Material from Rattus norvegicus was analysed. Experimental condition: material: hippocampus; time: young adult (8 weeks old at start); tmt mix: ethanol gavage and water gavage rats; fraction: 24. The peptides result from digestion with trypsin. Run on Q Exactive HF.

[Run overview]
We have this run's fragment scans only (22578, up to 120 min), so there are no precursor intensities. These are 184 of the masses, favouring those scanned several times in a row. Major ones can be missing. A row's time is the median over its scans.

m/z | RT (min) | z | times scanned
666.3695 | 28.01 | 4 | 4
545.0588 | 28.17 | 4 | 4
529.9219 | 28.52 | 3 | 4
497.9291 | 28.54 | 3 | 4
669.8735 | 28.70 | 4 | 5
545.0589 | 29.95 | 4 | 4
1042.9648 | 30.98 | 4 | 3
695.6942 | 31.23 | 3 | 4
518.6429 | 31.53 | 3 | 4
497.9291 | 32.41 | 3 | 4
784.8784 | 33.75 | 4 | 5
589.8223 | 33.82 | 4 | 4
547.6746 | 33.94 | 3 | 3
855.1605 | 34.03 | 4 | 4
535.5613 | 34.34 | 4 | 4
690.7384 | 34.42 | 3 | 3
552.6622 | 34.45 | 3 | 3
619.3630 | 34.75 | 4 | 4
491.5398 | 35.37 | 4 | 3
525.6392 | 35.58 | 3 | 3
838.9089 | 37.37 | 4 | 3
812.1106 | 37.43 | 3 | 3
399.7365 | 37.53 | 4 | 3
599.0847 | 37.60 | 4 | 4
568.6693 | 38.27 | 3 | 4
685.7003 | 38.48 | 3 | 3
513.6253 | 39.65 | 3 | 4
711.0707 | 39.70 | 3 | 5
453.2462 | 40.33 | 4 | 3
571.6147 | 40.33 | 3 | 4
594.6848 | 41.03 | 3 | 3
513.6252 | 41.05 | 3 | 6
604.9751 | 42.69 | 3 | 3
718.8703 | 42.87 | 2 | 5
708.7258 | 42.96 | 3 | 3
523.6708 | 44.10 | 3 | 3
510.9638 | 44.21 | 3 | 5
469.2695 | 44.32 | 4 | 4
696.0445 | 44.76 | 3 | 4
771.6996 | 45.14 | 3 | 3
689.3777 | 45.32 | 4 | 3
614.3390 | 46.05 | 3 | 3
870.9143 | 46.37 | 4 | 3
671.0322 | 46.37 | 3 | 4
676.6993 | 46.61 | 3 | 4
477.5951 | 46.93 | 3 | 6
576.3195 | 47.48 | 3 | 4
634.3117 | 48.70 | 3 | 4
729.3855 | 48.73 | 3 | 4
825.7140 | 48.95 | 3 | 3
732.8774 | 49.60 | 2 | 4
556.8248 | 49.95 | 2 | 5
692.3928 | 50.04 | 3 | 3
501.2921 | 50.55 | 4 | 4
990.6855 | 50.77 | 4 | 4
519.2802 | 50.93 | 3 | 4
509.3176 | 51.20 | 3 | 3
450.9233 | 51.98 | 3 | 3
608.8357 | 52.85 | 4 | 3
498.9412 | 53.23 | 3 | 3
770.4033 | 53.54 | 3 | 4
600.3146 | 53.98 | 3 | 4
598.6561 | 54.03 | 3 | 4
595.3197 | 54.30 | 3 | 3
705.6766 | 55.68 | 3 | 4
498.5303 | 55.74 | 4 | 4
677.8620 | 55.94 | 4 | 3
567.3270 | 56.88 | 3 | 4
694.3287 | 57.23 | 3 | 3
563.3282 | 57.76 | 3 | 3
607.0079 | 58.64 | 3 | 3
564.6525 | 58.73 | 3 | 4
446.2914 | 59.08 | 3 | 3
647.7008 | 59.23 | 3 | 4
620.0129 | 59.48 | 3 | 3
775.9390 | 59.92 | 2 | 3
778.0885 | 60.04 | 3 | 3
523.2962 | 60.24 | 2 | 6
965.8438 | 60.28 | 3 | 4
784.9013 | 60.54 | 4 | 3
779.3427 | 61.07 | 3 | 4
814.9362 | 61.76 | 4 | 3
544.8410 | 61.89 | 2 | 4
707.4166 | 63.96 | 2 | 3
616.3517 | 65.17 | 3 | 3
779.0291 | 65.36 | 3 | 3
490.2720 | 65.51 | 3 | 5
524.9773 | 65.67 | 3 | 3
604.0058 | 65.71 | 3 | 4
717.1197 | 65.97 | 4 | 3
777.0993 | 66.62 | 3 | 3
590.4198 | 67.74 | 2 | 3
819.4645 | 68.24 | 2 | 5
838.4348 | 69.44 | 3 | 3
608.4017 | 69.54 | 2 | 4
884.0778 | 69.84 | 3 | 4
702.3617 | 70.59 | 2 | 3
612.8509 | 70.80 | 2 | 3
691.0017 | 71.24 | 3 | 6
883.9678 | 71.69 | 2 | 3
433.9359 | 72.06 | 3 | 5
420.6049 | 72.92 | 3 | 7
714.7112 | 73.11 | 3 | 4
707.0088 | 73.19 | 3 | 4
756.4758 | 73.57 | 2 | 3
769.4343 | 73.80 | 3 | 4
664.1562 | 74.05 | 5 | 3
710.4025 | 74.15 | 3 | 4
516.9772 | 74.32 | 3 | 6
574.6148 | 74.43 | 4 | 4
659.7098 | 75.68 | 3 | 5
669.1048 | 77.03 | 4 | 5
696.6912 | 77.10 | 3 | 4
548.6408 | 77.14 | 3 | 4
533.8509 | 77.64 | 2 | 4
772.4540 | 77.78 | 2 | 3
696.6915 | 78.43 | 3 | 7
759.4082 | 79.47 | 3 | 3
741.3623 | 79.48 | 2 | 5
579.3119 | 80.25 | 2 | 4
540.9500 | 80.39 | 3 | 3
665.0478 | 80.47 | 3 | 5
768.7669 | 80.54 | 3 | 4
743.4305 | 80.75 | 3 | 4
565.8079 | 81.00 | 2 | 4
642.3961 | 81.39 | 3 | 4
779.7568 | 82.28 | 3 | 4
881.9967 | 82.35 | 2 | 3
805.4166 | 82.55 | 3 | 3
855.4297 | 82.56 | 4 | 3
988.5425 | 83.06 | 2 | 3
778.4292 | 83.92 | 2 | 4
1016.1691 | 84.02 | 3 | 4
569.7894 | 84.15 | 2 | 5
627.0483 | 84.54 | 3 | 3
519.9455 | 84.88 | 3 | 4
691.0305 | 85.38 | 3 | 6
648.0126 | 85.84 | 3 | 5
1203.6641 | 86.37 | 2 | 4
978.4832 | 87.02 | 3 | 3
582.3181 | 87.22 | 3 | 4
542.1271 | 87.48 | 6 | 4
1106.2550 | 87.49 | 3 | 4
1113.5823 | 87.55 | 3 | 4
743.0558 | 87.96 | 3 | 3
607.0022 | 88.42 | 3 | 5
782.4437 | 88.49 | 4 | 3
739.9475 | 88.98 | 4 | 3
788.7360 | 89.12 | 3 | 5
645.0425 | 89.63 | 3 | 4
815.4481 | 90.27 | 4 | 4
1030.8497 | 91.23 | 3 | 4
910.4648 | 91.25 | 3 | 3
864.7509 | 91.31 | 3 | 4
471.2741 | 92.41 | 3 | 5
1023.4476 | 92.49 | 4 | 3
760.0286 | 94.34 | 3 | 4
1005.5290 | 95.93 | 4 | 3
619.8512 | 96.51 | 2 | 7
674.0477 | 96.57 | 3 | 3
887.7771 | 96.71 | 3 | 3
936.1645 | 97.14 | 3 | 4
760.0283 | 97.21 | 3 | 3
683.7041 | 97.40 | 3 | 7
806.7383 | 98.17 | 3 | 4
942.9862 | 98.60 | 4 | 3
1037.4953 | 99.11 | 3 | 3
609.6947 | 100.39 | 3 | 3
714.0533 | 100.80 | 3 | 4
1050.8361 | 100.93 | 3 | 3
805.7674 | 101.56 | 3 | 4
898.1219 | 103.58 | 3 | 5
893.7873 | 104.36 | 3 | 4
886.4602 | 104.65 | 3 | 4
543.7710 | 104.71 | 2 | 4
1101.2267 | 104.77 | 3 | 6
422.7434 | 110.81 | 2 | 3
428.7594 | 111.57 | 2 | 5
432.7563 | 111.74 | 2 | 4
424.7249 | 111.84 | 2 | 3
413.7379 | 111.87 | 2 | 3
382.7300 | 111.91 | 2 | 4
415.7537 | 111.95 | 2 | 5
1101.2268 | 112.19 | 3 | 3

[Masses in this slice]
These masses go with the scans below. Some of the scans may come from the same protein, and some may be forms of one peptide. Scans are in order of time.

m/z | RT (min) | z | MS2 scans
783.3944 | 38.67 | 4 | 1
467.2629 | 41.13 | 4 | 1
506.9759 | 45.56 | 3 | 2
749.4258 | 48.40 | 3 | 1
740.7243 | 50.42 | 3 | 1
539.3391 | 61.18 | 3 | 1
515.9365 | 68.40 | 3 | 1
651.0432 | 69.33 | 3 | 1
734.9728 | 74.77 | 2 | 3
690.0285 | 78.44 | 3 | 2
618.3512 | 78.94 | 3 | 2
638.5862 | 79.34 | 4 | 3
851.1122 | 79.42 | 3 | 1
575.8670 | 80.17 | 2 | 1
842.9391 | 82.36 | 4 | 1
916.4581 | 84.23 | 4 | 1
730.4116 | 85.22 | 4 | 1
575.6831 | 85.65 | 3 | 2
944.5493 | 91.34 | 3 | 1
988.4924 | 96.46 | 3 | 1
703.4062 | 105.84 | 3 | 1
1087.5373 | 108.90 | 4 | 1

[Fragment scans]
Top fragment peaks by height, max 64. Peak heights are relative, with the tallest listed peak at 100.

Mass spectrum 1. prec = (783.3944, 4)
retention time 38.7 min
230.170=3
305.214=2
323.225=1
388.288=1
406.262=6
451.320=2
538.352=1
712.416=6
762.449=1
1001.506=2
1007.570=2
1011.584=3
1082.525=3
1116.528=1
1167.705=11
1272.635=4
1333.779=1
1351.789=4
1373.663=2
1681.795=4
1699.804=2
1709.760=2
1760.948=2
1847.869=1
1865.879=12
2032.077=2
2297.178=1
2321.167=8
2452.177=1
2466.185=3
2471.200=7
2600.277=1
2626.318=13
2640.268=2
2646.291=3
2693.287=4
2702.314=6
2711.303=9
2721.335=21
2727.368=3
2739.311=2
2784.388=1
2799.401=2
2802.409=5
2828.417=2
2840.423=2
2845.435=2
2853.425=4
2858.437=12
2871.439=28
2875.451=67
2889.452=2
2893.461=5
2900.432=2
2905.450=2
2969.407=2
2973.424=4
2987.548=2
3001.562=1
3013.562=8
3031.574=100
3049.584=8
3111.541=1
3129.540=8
Top hit: (+304.21)-TPTMK(+304.21)PSPS(+79.97)QDRDSSDSSSK(+304.21), toss-up, 40%; alternatively (+304.21)-TPTMK(+304.21)PS(+79.97)PSQDRDSSDSSSK(+304.21), toss-up, 40%; alternatively anything else, long shot, 20%
Same sequence; the site is what is uncertain.
Fragment annotation for the first candidate: 305.21 tag ion, 406.26 b1, 451.32 y1, 538.35 y2, 712.42 y4, 1001.51 y7, 1116.53 y8, 1167.71 b5, 1272.64 y9, 1333.78 b7-18, 1351.79 b7, 1681.80 y13-98, 1760.95 b11-98, 1865.88 y15-98, 2032.08 b13-98, 2321.17 b16-98

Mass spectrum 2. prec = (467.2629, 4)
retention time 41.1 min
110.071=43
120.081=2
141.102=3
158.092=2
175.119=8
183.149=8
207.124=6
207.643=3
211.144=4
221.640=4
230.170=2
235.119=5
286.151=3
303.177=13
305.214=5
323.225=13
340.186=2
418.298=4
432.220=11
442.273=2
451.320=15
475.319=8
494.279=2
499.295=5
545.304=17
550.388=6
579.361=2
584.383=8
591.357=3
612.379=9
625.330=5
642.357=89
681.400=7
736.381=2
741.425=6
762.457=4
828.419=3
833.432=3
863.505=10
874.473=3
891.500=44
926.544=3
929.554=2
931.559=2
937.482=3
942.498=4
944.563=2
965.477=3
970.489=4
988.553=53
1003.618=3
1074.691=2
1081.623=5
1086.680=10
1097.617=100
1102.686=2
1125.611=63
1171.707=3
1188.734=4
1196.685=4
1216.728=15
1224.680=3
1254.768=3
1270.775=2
Top hit: (+304.21)-RFPGEPHVPLEQR, near certain, 99%
Fragment annotation: 110.07 H immonium, 120.08 F immonium, 158.09 y1-17, 175.12 y1, 183.15 int(PL-28), 207.12 int(PH-28), 211.14 int(PL), 235.12 int(PH), 286.15 y2-17, 303.18 y2, 305.21 tag ion, 340.19 int(PLE), 432.22 y3, 545.30 y4, 591.36 b2-17, 625.33 y5-17, 642.36 y5, 741.43 y6, 762.46 b4, 863.51 a5, 874.47 b5-17, 891.50 b5, 988.55 b6, 1097.62 a7, 1125.61 b7, 1196.69 a8, 1224.68 b8

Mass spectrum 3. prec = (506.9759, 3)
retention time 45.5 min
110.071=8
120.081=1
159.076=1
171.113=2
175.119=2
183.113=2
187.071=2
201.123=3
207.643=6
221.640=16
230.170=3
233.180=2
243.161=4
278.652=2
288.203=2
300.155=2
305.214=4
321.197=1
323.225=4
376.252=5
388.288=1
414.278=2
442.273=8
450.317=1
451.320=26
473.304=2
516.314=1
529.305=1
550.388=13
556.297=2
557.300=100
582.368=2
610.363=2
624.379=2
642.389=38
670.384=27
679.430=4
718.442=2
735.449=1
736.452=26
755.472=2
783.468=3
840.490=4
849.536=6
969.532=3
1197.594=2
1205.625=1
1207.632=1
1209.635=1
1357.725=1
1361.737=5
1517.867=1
Top hit: (+304.21)-HDIIGEVK(+304.21), near certain, 99%
Fragment annotation: 110.07 H immonium, 159.08 int(GE-28), 171.11 int(IG), 187.07 int(GE), 221.64 b1^2, 300.16 int(IGE), 305.21 tag ion, 414.28 a1, 442.27 b1, 451.32 y1, 473.30 y6-17^2, 529.31 a2, 550.39 y2, 557.30 b2, 642.39 a3, 670.38 b3, 679.43 y3, 718.44 y4-18, 736.45 y4, 755.47 a4, 783.47 b4, 840.49 b5, 849.54 y5, 969.53 b6

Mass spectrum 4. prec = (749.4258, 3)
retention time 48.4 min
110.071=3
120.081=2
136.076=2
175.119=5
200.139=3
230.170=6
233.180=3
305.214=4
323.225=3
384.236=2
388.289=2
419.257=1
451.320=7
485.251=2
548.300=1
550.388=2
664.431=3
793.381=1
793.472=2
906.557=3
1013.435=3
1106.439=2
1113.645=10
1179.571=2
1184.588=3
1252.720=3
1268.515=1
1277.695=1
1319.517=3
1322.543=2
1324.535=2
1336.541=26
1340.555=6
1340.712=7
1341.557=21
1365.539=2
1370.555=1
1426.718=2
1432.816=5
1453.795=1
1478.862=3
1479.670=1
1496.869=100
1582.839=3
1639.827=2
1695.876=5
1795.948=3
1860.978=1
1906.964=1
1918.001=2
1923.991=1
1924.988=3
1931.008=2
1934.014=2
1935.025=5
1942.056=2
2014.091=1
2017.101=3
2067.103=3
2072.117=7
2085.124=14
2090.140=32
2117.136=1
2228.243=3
Top hit: (+304.21)-NEMNK(+304.21)DLENVK(+304.21), very likely, 90%
Fragment annotation: 305.21 tag ion, 419.26 b1, 451.32 y1, 548.30 b2, 550.39 y2, 664.43 y3, 793.38 b4, 793.47 y4, 906.56 y5, 1340.71 b6, 1453.80 b7, 1582.84 b8, 1795.95 b10

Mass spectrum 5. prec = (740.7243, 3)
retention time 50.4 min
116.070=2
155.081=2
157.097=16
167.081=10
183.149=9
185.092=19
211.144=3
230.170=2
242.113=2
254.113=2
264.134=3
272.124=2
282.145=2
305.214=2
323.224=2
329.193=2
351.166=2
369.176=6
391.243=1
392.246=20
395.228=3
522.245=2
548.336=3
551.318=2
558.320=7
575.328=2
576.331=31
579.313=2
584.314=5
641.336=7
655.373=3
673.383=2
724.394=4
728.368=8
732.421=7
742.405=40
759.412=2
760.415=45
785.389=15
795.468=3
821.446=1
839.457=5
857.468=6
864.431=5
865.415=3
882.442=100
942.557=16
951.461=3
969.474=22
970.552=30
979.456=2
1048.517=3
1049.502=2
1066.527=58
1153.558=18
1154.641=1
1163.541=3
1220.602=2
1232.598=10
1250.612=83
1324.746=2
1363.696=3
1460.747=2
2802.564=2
Top hit: (+304.21)-SPSPSPLPSPSPGSGPSAGPR, near certain, 99%
Fragment annotation: 155.08 int(PG), 157.10 int(PS-28), 167.08 int(PS-18), 183.15 int(PL-28), 185.09 int(PS), 211.14 int(PL), 242.11 int(SPG), 254.11 int(SPS-18), 264.13 int(PSP-18), 272.12 int(SPS), 282.15 int(PSP), 305.21 tag ion, 329.19 y3, 369.18 int(PSPS), 392.25 b1, 395.23 int(PSPL), 548.34 a3, 558.32 b3-18, 576.33 b3, 579.31 int(PSPSPL), 584.31 y6, 641.34 y7, 655.37 b4-18, 673.38 b4, 728.37 y8, 732.42 a5, 742.41 b5-18, 760.42 b5, 785.39 y9, 839.46 b6-18, 857.47 b6, 864.43 y10-18, 865.42 y10-17, 882.44 y10, 942.56 a7, 951.46 y11-18, 969.47 y11, 970.55 b7, 1048.52 y12-18, 1049.50 y12-17, 1066.53 y12, 1153.56 y13, 1154.64 b9, 1232.60 y14-18, 1250.61 y14, 1363.70 y15, 1460.75 y16

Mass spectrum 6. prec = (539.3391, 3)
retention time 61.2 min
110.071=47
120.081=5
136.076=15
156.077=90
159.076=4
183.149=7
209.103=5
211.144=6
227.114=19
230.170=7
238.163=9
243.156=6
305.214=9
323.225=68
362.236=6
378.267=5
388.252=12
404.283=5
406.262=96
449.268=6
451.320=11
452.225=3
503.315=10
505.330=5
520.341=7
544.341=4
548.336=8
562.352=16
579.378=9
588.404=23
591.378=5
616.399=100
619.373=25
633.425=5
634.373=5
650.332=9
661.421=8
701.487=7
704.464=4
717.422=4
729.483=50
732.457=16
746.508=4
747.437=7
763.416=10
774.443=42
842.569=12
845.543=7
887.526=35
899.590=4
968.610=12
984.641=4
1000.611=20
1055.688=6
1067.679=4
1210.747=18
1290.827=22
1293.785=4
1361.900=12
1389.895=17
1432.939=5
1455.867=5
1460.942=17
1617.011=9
Top hit: (+304.21)-TPLHLAVEK(+304.21), long shot, 20%; alternatively (+304.21)-TPLLHAVEK(+304.21), long shot, 10%; alternatively anything else, likely, 70%
These differ by one swap of neighbours.
Fragment annotation for the first candidate: 110.07 H immonium, 305.21 tag ion, 378.27 a1, 406.26 b1, 451.32 y1, 503.32 b2, 562.35 y2-18, 588.40 a3, 616.40 b3, 661.42 y3-18, 732.46 y4-18, 845.54 y5-18, 1000.61 y6, 1210.75 y8
Looks chimeric with: (+304.21)-DTELIYGAK(+304.21), 3+, precursor 539.98. Ions: 579.38 y3, 650.33 b3, 763.42 b4, 968.61 y6

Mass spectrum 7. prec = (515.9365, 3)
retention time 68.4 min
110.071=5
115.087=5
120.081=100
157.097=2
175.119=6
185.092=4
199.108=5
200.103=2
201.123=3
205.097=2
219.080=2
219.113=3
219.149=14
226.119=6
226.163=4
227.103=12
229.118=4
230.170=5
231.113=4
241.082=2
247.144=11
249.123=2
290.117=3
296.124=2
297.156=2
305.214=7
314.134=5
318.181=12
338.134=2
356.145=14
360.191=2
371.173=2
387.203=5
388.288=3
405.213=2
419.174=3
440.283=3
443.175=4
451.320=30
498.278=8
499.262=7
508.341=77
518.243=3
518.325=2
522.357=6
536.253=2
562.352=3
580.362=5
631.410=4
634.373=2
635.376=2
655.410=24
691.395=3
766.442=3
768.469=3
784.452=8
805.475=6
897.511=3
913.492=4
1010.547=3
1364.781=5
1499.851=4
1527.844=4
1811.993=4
Top hit: VFAMSPEEFGK(+304.21), near certain, 98%
Fragment annotation: 120.08 F immonium, 157.10 int(SP-28), 185.09 int(SP), 199.11 int(PE-28), 205.10 int(FG), 219.08 int(MS), 219.11 int(FA), 219.15 a2, 226.16 y1^2, 227.10 int(PE), 247.14 b2, 290.12 int(AMS), 296.12 int(SPE-18), 305.21 tag ion, 314.13 int(SPE), 318.18 b3, 338.13 int(PEE-18), 356.15 int(PEE), 443.18 int(SPEE), 451.32 y1, 508.34 y2, 518.24 b5-18, 536.25 b5, 655.41 y3, 766.44 y4-18, 784.45 y4, 913.49 y5, 1010.55 y6

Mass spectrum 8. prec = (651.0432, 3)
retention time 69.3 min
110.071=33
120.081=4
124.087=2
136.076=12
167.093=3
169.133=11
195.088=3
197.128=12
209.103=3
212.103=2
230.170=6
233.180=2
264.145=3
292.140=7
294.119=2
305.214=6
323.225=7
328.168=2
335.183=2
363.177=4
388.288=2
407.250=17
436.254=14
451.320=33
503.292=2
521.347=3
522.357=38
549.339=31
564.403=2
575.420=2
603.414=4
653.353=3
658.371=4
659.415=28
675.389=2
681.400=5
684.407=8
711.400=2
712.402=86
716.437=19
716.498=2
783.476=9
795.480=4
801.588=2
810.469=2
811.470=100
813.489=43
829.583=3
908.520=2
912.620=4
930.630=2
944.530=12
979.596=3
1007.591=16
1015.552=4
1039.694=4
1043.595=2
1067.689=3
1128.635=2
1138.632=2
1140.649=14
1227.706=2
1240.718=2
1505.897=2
Top hit: (+304.21)-MLYVPVMPGHAK(+304.21), near certain, 99%
Fragment annotation: 110.07 H immonium, 136.08 Y immonium, 167.09 int(GH-28), 169.13 int(VP-28), 195.09 int(GH), 197.13 int(VP), 209.10 int(HA), 292.14 int(PGH), 305.21 tag ion, 328.17 int(PVM), 363.18 int(PGHA), 407.25 y5^2, 436.25 b1, 451.32 y1, 521.35 a2, 522.36 y2, 549.34 b2, 659.42 y3, 684.41 a3, 712.40 b3, 716.44 y4, 783.48 a4, 811.47 b4, 813.49 y5, 908.52 b5, 944.53 y6, 979.60 a6, 1007.59 b6, 1043.60 y7, 1138.63 b7, 1140.65 y8

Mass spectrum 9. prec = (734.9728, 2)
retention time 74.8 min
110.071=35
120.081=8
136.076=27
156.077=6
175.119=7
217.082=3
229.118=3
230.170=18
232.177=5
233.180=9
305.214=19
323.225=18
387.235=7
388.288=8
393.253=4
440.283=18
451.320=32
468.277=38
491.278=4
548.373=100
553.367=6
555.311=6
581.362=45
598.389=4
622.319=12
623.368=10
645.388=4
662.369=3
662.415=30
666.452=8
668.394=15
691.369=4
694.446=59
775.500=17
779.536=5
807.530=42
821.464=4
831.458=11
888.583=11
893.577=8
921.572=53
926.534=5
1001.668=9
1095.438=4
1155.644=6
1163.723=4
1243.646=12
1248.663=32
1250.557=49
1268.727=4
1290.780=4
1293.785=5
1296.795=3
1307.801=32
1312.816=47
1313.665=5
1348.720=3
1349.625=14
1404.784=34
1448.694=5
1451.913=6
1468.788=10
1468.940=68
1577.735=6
Top hit: (+304.21)-YLLLNPK(+304.21), near certain, 99%
Fragment annotation: 136.08 Y immonium, 305.21 tag ion, 440.28 a1, 451.32 y1, 468.28 b1, 548.37 y2, 553.37 a2, 581.36 b2, 645.39 y3-17, 662.42 y3, 666.45 a3, 694.45 b3, 775.50 y4, 779.54 a4, 807.53 b4, 888.58 y5, 893.58 a5, 921.57 b5, 1001.67 y6, 1468.94 parent

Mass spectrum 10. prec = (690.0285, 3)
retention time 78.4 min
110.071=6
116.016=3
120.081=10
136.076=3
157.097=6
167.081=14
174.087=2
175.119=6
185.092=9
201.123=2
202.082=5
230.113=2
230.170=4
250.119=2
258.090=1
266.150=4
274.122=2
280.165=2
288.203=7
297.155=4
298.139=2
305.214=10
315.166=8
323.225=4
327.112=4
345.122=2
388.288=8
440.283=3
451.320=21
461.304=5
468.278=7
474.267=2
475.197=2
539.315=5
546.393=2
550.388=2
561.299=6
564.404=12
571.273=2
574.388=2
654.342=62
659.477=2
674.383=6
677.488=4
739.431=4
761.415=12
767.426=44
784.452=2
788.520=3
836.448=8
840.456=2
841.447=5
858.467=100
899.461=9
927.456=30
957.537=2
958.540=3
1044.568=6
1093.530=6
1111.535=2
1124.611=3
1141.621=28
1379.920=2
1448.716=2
Top hit: (+304.21)-YADLC(+57.02)PSVPSLSGEIR, near certain, 99%
Fragment annotation: 136.08 Y immonium, 157.10 int(PS-28), 167.08 int(PS-18), 175.12 y1, 185.09 int(PS), 201.12 int(SL), 258.09 int(C(+57.02)P), 274.12 int(LC(+57.02)), 288.20 y2, 305.21 tag ion, 327.11 int(C(+57.02)PS-18), 345.12 int(C(+57.02)PS), 440.28 a1, 468.28 b1, 474.27 y4, 539.32 b2, 561.30 y5, 571.27 int(PSLSGE), 654.34 b3, 674.38 y6, 739.43 a4, 761.42 y7, 767.43 b4, 840.46 y8-18, 841.45 y8-17, 858.47 y8, 899.46 a5, 927.46 b5, 957.54 y9, 1044.57 y10, 1093.53 b7-18, 1111.54 b7, 1141.62 y11

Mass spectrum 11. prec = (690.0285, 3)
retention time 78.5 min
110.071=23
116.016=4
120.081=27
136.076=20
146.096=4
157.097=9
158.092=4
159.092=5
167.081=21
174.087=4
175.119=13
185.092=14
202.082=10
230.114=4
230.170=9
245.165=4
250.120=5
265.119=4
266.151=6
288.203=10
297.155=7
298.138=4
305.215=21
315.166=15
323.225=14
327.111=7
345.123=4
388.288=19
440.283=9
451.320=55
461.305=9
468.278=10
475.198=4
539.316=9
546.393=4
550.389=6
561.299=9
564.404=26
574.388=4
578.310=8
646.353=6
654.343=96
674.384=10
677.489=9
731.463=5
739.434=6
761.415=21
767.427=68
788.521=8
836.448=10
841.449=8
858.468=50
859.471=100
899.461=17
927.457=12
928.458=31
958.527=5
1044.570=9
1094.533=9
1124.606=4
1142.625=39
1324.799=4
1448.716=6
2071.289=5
Same precursor as scan 10 and at about the same time. The peaks in common include scan 10's b5, y1, y2, y5, y6, y7, y8 and y10.
Top hit: (+304.21)-YADLC(+57.02)PSVPSLSGEIR, near certain, 99%
Fragment annotation: 136.08 Y immonium, 158.09 y1-17, 175.12 y1, 288.20 y2, 305.22 tag ion, 327.11 int(C(+57.02)PS-18), 345.12 int(C(+57.02)PS), 440.28 a1, 468.28 b1, 539.32 b2, 561.30 y5, 654.34 b3, 674.38 y6, 739.43 a4, 761.42 y7, 767.43 b4, 841.45 y8-17, 858.47 y8, 899.46 a5, 927.46 b5, 1044.57 y10, 1124.61 y11-17

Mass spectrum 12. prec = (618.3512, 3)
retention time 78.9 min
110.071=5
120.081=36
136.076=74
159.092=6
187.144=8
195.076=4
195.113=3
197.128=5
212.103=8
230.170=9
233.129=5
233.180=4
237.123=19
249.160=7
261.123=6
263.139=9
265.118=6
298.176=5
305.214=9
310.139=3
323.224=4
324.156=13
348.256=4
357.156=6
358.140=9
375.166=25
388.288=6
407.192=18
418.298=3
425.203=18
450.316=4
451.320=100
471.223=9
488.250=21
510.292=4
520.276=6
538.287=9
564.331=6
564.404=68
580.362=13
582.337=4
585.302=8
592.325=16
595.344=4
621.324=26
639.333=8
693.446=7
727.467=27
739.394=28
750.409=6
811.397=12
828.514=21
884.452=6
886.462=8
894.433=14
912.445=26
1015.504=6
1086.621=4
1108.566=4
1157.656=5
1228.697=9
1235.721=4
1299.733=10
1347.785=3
Top hit: NPYLPPETITYLK(+304.21), near certain, 99%
Fragment annotation: 136.08 Y immonium, 195.08 b2-17, 195.11 int(PP), 212.10 b2, 233.13 int(PY-28), 237.12 int(TY-28), 261.12 int(PY), 265.12 int(TY), 305.21 tag ion, 324.16 int(PPE), 357.16 b3-18, 358.14 b3-17, 375.17 b3, 425.20 int(PPET), 451.32 y1, 471.22 b4-17, 488.25 b4, 538.29 int(PPETI), 564.40 y2, 585.30 b5, 639.33 int(PPETIT), 727.47 y3, 811.40 b7, 828.51 y4, 884.45 a8, 894.43 b8-18, 912.45 b8, 1108.57 b10-18, 1347.79 y9-18

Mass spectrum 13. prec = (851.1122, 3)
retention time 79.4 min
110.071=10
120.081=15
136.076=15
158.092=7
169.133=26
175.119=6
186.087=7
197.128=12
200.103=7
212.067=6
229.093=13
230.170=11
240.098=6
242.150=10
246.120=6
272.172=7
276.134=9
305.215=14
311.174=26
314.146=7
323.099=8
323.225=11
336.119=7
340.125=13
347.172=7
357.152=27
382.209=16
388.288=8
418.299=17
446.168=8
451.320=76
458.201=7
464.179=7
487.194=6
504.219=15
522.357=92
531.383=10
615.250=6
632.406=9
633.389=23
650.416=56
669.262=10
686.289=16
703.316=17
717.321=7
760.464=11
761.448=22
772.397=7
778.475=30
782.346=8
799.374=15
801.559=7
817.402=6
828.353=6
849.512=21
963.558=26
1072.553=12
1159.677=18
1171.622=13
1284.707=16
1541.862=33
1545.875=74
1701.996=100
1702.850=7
Top hit: NNQFQALLQYGDPVNAQQAK(+304.21), near certain, 99%
Fragment annotation: 120.08 F immonium, 136.08 Y immonium, 158.09 int(NA-28), 169.13 int(PV-28), 186.09 int(NA), 197.13 int(PV), 200.10 int(QA), 212.07 b2-17, 229.09 b2, 242.15 int(LQ), 276.13 int(QF), 305.22 tag ion, 311.17 int(PVN), 314.15 int(NAQ), 336.12 int(YGD), 340.13 b3-17, 347.17 int(FQA), 357.15 b3, 382.21 int(PVNA), 451.32 y1, 464.18 int(QYGD), 487.19 b4-17, 504.22 b4, 522.36 y2, 615.25 b5-17, 632.41 y3-18, 633.39 y3-17, 650.42 y3, 686.29 b6-17, 703.32 b6, 760.46 y4-18, 761.45 y4-17, 778.48 y4, 799.37 b7-17, 849.51 y5, 963.56 y6, 1159.68 y8

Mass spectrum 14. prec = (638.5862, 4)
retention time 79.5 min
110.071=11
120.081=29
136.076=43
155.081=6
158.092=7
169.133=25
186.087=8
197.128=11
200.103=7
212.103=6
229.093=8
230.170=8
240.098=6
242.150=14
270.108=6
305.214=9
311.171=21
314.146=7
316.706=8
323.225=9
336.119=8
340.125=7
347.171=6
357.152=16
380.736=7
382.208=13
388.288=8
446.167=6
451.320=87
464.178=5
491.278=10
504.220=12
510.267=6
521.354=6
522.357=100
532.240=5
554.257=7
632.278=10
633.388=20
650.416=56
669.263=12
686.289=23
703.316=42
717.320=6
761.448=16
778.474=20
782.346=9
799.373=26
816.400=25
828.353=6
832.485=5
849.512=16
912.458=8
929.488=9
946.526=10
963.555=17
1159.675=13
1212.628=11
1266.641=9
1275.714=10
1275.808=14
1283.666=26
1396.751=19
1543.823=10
The same neutral mass as scan 13, at another charge and at about the same time. Shared peaks include scan 13's b6, y1, y2, y3, y4, y5, y6 and y8.
Top hit: NNQFQALLQYGDPVNAQQAK(+304.21), near certain, 99%
Fragment annotation: 120.08 F immonium, 136.08 Y immonium, 158.09 int(NA-28), 169.13 int(PV-28), 186.09 int(NA), 197.13 int(PV), 200.10 int(QA), 229.09 b2, 242.15 int(LQ), 270.11 int(GDP), 305.21 tag ion, 311.17 int(PVN), 314.15 int(NAQ), 336.12 int(YGD), 340.13 b3-17, 347.17 int(FQA), 357.15 b3, 382.21 int(PVNA), 451.32 y1, 464.18 int(QYGD), 504.22 b4, 510.27 int(PVNAQ), 522.36 y2, 632.28 b5, 633.39 y3-17, 650.42 y3, 686.29 b6-17, 703.32 b6, 761.45 y4-17, 778.47 y4, 799.37 b7-17, 816.40 b7, 832.49 y5-17, 849.51 y5, 912.46 b8-17, 929.49 b8, 946.53 y6-17, 963.56 y6, 1159.68 y8

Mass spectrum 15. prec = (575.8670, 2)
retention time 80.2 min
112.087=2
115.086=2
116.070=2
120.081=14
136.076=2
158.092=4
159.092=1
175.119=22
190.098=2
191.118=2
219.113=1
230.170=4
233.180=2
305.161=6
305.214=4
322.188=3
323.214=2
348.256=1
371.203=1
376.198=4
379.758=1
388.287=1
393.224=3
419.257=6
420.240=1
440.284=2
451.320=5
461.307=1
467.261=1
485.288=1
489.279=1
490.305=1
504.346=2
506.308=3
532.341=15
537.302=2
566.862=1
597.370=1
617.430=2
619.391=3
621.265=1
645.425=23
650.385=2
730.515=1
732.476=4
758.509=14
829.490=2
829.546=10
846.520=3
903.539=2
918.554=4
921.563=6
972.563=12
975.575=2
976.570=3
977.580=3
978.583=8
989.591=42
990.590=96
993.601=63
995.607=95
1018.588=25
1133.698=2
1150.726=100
Top hit: (+304.21)-NLLLAFR, near certain, 99%
Fragment annotation: 112.09 R-17 immonium, 120.08 F immonium, 158.09 y1-17, 175.12 y1, 305.16 y2-17, 305.21 tag ion, 322.19 y2, 376.20 y3-17, 393.22 y3, 419.26 b1, 489.28 y4-17, 504.35 a2, 506.31 y4, 532.34 b2, 566.86 parent-18^2, 617.43 a3, 619.39 y5, 645.43 b3, 730.52 a4, 732.48 y6, 758.51 b4, 829.55 b5, 1150.73 parent

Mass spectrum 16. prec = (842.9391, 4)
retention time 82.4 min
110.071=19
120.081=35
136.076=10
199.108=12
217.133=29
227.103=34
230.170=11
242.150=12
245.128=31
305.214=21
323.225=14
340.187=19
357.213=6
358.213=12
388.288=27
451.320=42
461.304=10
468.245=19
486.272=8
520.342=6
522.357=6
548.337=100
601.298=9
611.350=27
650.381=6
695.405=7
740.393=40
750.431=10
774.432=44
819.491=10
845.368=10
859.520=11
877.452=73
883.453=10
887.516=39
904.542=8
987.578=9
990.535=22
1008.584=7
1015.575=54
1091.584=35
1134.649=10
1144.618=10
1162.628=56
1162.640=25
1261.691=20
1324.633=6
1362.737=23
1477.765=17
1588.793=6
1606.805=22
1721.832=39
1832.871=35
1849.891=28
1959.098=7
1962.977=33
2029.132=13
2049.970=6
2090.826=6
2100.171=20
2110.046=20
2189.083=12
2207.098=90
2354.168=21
Top hit: unassigned

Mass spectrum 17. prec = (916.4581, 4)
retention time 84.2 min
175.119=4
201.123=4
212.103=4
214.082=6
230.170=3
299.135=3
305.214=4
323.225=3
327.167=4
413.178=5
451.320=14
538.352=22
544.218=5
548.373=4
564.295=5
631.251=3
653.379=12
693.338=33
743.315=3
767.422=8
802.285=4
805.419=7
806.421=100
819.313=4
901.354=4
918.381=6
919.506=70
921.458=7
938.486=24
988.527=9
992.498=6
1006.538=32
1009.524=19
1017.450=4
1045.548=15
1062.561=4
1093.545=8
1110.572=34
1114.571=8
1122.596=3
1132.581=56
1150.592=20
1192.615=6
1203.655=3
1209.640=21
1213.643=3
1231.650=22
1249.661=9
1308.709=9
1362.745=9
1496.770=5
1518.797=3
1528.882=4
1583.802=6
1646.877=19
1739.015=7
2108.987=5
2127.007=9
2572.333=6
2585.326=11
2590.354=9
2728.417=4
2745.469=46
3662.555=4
Top hit: (+304.21)-GSDELLSGSVLSSPNSNMSGMVVTANGNDSK(+304.21), near certain, 99%
Fragment annotation: 201.12 int(LS), 212.10 int(PN), 299.14 int(SPN), 305.21 tag ion, 413.18 int(PNSN), 451.32 y1, 538.35 y2, 544.22 int(PNSNM), 564.30 b3, 631.25 int(PNSNMS), 653.38 y3, 693.34 b4, 767.42 y4, 806.42 b5, 919.51 b6, 921.46 y6-17, 938.49 y6, 988.53 b7-18, 992.50 y7-17, 1006.54 b7, 1009.52 y7, 1045.55 b8-18, 1093.55 y8-17, 1110.57 y8, 1122.60 a9, 1132.58 b9-18, 1150.59 b9, 1192.62 y9-17, 1209.64 y9, 1231.65 b10-18, 1249.66 b10, 1308.71 y10, 1362.75 b11, 1496.77 y12, 1518.80 b13-18, 1583.80 y13, 2108.99 y18-18, 2127.01 y18

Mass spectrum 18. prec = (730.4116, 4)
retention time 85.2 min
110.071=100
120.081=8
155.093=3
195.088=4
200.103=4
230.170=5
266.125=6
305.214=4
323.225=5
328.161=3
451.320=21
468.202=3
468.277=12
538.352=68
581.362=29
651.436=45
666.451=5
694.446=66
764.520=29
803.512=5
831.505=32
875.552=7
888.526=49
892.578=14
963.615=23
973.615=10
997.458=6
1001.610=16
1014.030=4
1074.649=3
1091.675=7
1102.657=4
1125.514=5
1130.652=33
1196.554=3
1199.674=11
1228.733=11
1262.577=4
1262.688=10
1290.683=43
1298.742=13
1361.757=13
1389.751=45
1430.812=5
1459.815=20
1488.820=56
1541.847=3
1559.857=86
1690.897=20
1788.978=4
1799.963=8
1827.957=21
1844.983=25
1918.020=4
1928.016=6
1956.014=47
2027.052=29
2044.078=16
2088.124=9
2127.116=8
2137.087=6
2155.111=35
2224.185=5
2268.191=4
Top hit: (+304.21)-YLLHGLEC(+57.02)VVAMHQAQLISK(+304.21), near certain, 99%
Fragment annotation: 110.07 H immonium, 195.09 int(HG), 200.10 int(QA), 266.13 int(HQ), 305.21 tag ion, 328.16 int(QAQ), 451.32 y1, 468.20 int(AMHQ), 468.28 b1, 538.35 y2, 581.36 b2, 651.44 y3, 666.45 a3, 694.45 b3, 764.52 y4, 803.51 a4, 831.51 b4, 875.55 y5-17, 888.53 b5, 892.58 y5, 963.62 y6, 973.62 a6, 1001.61 b6, 1014.03 b15^2, 1074.65 y7-17, 1091.68 y7, 1102.66 a7, 1130.65 b7, 1228.73 y8, 1262.69 a8, 1290.68 b8, 1361.76 a9, 1389.75 b9, 1430.81 y10, 1459.82 parent^2, 1488.82 b10, 1541.85 b11-18, 1559.86 b11, 1690.90 b12, 1788.98 y13, 1799.96 a13, 1827.96 b13, 1918.02 y14, 1928.02 a14, 1956.01 b14, 2027.05 b15, 2088.12 y16, 2127.12 a16, 2137.09 b16-18, 2155.11 b16, 2268.19 b17

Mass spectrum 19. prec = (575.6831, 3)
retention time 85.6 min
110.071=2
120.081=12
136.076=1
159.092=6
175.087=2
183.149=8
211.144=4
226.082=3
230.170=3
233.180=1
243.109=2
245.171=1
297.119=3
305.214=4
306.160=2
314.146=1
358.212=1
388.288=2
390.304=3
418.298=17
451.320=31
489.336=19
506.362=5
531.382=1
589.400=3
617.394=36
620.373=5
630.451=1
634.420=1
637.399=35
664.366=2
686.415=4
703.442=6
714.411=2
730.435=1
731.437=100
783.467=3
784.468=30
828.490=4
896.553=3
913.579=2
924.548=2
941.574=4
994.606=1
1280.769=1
Top hit: (+304.21)-LAQNPLFWK(+304.21), near certain, 99%
Fragment annotation: 120.08 F immonium, 159.09 W immonium, 183.15 int(PL-28), 211.14 int(PL), 243.11 int(QN), 305.21 tag ion, 314.15 int(AQN), 358.21 int(PLF), 390.30 a1, 418.30 b1, 451.32 y1, 489.34 b2, 589.40 a3, 617.39 b3, 620.37 y2-17, 637.40 y2, 703.44 a4, 714.41 b4-17, 731.44 b4, 784.47 y3, 828.49 b5, 913.58 a6, 924.55 b6-17, 941.57 b6, 994.61 y5

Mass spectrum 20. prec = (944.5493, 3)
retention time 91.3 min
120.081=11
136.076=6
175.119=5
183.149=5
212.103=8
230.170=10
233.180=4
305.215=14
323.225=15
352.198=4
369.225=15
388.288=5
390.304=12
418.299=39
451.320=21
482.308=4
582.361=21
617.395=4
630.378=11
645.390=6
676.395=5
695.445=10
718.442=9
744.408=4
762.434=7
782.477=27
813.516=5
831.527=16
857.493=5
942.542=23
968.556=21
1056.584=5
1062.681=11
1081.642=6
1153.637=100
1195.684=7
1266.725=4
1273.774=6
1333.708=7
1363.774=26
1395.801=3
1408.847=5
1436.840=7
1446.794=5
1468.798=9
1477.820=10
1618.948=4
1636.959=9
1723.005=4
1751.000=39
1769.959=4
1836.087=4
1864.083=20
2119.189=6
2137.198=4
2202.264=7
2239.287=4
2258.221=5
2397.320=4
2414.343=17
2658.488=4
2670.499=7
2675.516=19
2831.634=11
Top hit: (+304.21)-IPDK(+304.21)PNYSLNLWSIMK(+304.21), near certain, 99%
Fragment annotation: 136.08 Y immonium, 212.10 int(PN), 305.22 tag ion, 390.30 a1, 418.30 b1, 451.32 y1, 582.36 y2, 630.38 b3, 645.39 int(PDK(+304.21)), 695.45 y3, 762.43 b8^2, 782.48 y4, 968.56 y5, 1062.68 b4, 1081.64 y6, 1195.68 y7, 1273.77 b6, 1395.80 y9, 1408.85 a7, 1436.84 b7, 1618.95 b9-18, 1636.96 b9, 1723.01 a10, 1751.00 b10, 1769.96 y12, 1836.09 a11, 1864.08 b11, 2119.19 b13-18, 2137.20 b13, 2202.26 y13, 2397.32 y15-17, 2414.34 y15, 2831.63 parent

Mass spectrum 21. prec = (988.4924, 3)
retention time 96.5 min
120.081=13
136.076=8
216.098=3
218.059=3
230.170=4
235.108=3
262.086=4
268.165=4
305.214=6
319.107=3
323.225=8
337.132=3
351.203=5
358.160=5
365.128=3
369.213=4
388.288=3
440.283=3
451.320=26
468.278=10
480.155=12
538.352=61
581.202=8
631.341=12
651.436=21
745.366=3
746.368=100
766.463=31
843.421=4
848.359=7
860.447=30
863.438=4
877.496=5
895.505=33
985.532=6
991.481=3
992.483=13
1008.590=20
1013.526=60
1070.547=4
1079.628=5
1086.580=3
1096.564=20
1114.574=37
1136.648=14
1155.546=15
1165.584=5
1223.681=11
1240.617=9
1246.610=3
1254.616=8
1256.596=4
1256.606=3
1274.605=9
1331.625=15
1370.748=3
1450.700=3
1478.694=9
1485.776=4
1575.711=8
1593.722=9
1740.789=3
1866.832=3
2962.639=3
Top hit: (+304.21)-YYDPK(+42.01)TC(+57.02)GFDFSGALEDISK(+304.21), very likely, 90%
Fragment annotation: 120.08 F immonium, 136.08 Y immonium, 216.10 int(SGA), 218.06 int(C(+57.02)G), 235.11 int(FS), 262.09 int(TC(+57.02)), 268.17 int(PK(+42.01)), 305.21 tag ion, 319.11 int(TC(+57.02)G), 351.20 int(PK(+42.01)T-18), 358.16 int(LED), 365.13 int(C(+57.02)GF), 369.21 int(PK(+42.01)T), 440.28 a1, 451.32 y1, 468.28 b1, 480.16 int(C(+57.02)GFD), 538.35 y2, 631.34 b2, 651.44 y3, 746.37 b3, 766.46 y4, 843.42 b4, 877.50 y5-18, 895.51 y5, 985.53 a5, 1008.59 y6, 1013.53 b5, 1079.63 y7, 1086.58 a6, 1096.56 b6-18, 1114.57 b6, 1136.65 y8, 1223.68 y9, 1246.61 a7, 1256.60 b7-18, 1274.61 b7, 1331.63 b8, 1370.75 y10, 1450.70 a9, 1478.69 b9, 1485.78 y11, 1575.71 b10-18, 1593.72 b10, 1740.79 b11, 1866.83 b13-18

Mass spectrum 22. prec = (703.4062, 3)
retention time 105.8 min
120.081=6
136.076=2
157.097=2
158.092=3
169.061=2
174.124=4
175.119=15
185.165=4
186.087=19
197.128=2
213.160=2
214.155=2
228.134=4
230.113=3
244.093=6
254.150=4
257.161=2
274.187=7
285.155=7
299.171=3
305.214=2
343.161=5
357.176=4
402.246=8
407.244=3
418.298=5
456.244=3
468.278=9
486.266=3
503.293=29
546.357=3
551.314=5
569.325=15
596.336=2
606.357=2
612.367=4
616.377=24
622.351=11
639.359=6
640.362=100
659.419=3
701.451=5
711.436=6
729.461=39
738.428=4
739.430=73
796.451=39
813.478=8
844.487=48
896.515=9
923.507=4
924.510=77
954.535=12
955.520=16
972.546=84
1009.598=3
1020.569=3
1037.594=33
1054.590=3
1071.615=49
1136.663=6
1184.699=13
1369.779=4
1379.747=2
Top hit: (+304.21)-YTAVGQLVQDLLTQVR, near certain, 99%
Fragment annotation: 136.08 Y immonium, 157.10 int(VG), 158.09 y1-17, 175.12 y1, 185.17 int(LV-28), 186.09 int(GQ), 213.16 int(LV), 228.13 int(VQ), 230.11 int(TQ), 244.09 int(QD), 257.16 y2-17, 274.19 y2, 285.16 int(VGQ), 299.17 int(GQL), 305.21 tag ion, 343.16 int(VQD), 357.18 int(QDL), 402.25 y3, 456.24 int(LVQD), 468.28 b1, 486.27 y4-17, 503.29 y4, 551.31 b2-18, 569.33 b2, 612.37 a3, 616.38 y5, 622.35 b3-18, 640.36 b3, 711.44 a4, 729.46 y6, 739.43 b4, 796.45 b5, 844.49 y7, 896.52 a6, 924.51 b6, 954.54 y8-18, 955.52 y8-17, 972.55 y8, 1009.60 a7, 1020.57 b7-17, 1037.59 b7, 1054.59 y9-17, 1071.62 y9, 1136.66 b8, 1184.70 y10, 1369.78 y12, 1379.75 b10

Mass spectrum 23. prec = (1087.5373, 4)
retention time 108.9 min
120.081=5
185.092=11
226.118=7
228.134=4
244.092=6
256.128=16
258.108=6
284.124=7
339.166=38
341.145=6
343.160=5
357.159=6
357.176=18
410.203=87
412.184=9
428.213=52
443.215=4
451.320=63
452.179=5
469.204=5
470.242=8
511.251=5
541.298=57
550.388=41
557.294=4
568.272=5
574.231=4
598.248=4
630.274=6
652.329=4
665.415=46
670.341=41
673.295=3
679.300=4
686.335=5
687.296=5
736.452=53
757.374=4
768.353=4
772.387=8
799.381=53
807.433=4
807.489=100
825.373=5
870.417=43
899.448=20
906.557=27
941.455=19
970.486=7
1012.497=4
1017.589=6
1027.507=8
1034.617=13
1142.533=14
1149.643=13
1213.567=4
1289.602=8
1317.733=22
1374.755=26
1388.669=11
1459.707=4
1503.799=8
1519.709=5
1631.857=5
Top hit: (+42.01)-AAATALEEAAAPMGALC(+57.02)GLVQDFVMGQQEGPADQVAADVK(+304.21), near certain, 99%
Fragment annotation: 120.08 F immonium, 185.09 b2, 226.12 int(GPA), 228.13 a3, 244.09 int(QD), 256.13 b3, 258.11 int(QE), 284.12 int(EGP), 339.17 b4-18, 341.15 int(GPAD), 343.16 int(VQD), 357.16 int(APMG), 357.18 b4, 410.20 b5-18, 412.18 int(QEGP), 428.21 b5, 443.22 int(ALEE), 451.32 y1, 470.24 int(PMGAL), 511.25 int(PADQV), 541.30 b6, 550.39 y2, 630.27 int(PMGALC(+57.02)), 652.33 b7-18, 665.42 y3, 670.34 b7, 736.45 y4, 799.38 b8, 807.43 y13-18^2, 807.49 y5, 870.42 b9, 906.56 y6, 941.46 b10, 1012.50 b11, 1017.59 y7-17, 1034.62 y7, 1149.64 y8, 1317.73 y10, 1374.76 y11, 1503.80 y12, 1631.86 y13

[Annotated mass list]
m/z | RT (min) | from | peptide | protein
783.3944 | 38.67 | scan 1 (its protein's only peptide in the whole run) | (+304.21)-TPTMK(+304.21)PSPS(+79.97)QDRDSSDSSSK(+304.21) (site uncertain) | Speg (rests on one peptide)
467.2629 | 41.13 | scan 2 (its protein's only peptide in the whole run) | (+304.21)-RFPGEPHVPLEQR | Nt5c (rests on one peptide)
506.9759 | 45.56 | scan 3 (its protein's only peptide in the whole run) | (+304.21)-HDIIGEVK(+304.21) | Syt2 (rests on one peptide)
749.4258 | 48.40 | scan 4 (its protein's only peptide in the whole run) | (+304.21)-NEMNK(+304.21)DLENVK(+304.21) | Apoa1 (rests on one peptide)
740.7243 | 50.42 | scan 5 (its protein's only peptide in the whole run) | (+304.21)-SPSPSPLPSPSPGSGPSAGPR | Shank3 (rests on one peptide)
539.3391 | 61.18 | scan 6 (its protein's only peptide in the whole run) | (+304.21)-TPLHLAVEK(+304.21) (only a guess) | Ankk1, if the peptide is right (rests on one peptide)
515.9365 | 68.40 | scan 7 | VFAMSPEEFGK(+304.21) | Dmtn
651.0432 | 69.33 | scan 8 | (+304.21)-MLYVPVMPGHAK(+304.21) | Uba6
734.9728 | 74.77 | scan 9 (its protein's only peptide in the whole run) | (+304.21)-YLLLNPK(+304.21) | Tcerg1 (rests on one peptide)
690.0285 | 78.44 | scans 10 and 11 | (+304.21)-YADLC(+57.02)PSVPSLSGEIR | Pja2
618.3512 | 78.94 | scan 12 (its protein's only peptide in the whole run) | NPYLPPETITYLK(+304.21) | Apod (rests on one peptide)
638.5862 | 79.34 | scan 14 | NNQFQALLQYGDPVNAQQAK(+304.21) | Ptbp2
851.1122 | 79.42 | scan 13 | NNQFQALLQYGDPVNAQQAK(+304.21) | Ptbp2
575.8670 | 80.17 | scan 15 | (+304.21)-NLLLAFR | Mms19
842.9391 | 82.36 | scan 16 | no label | -
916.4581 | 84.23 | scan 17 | (+304.21)-GSDELLSGSVLSSPNSNMSGMVVTANGNDSK(+304.21) | Ptbp2
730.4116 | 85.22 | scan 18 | (+304.21)-YLLHGLEC(+57.02)VVAMHQAQLISK(+304.21) | Eif5
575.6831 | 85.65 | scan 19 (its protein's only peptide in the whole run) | (+304.21)-LAQNPLFWK(+304.21) | Hikeshi (rests on one peptide)
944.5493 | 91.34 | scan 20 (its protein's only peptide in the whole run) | (+304.21)-IPDK(+304.21)PNYSLNLWSIMK(+304.21) | Osbp2 (rests on one peptide)
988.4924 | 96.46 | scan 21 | (+304.21)-YYDPK(+42.01)TC(+57.02)GFDFSGALEDISK(+304.21) | Got2
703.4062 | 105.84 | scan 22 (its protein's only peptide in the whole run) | (+304.21)-YTAVGQLVQDLLTQVR | Rin1 (rests on one peptide)
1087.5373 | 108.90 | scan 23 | (+42.01)-AAATALEEAAAPMGALC(+57.02)GLVQDFVMGQQEGPADQVAADVK(+304.21) | Mms19

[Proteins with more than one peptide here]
- Scans 13, 14 and 17: 2 peptides of Polypyrimidine tract-binding protein 2 (Ptbp2, Q66H20). These scans cover residues 15-45 and 216-235 of its 531 residues.
- Scans 15 and 23: 2 peptides of MMS19 nucleotide excision repair protein (Mms19, M0R6T4). These scans cover residues 2-41 and 190-196 of its 1031 residues.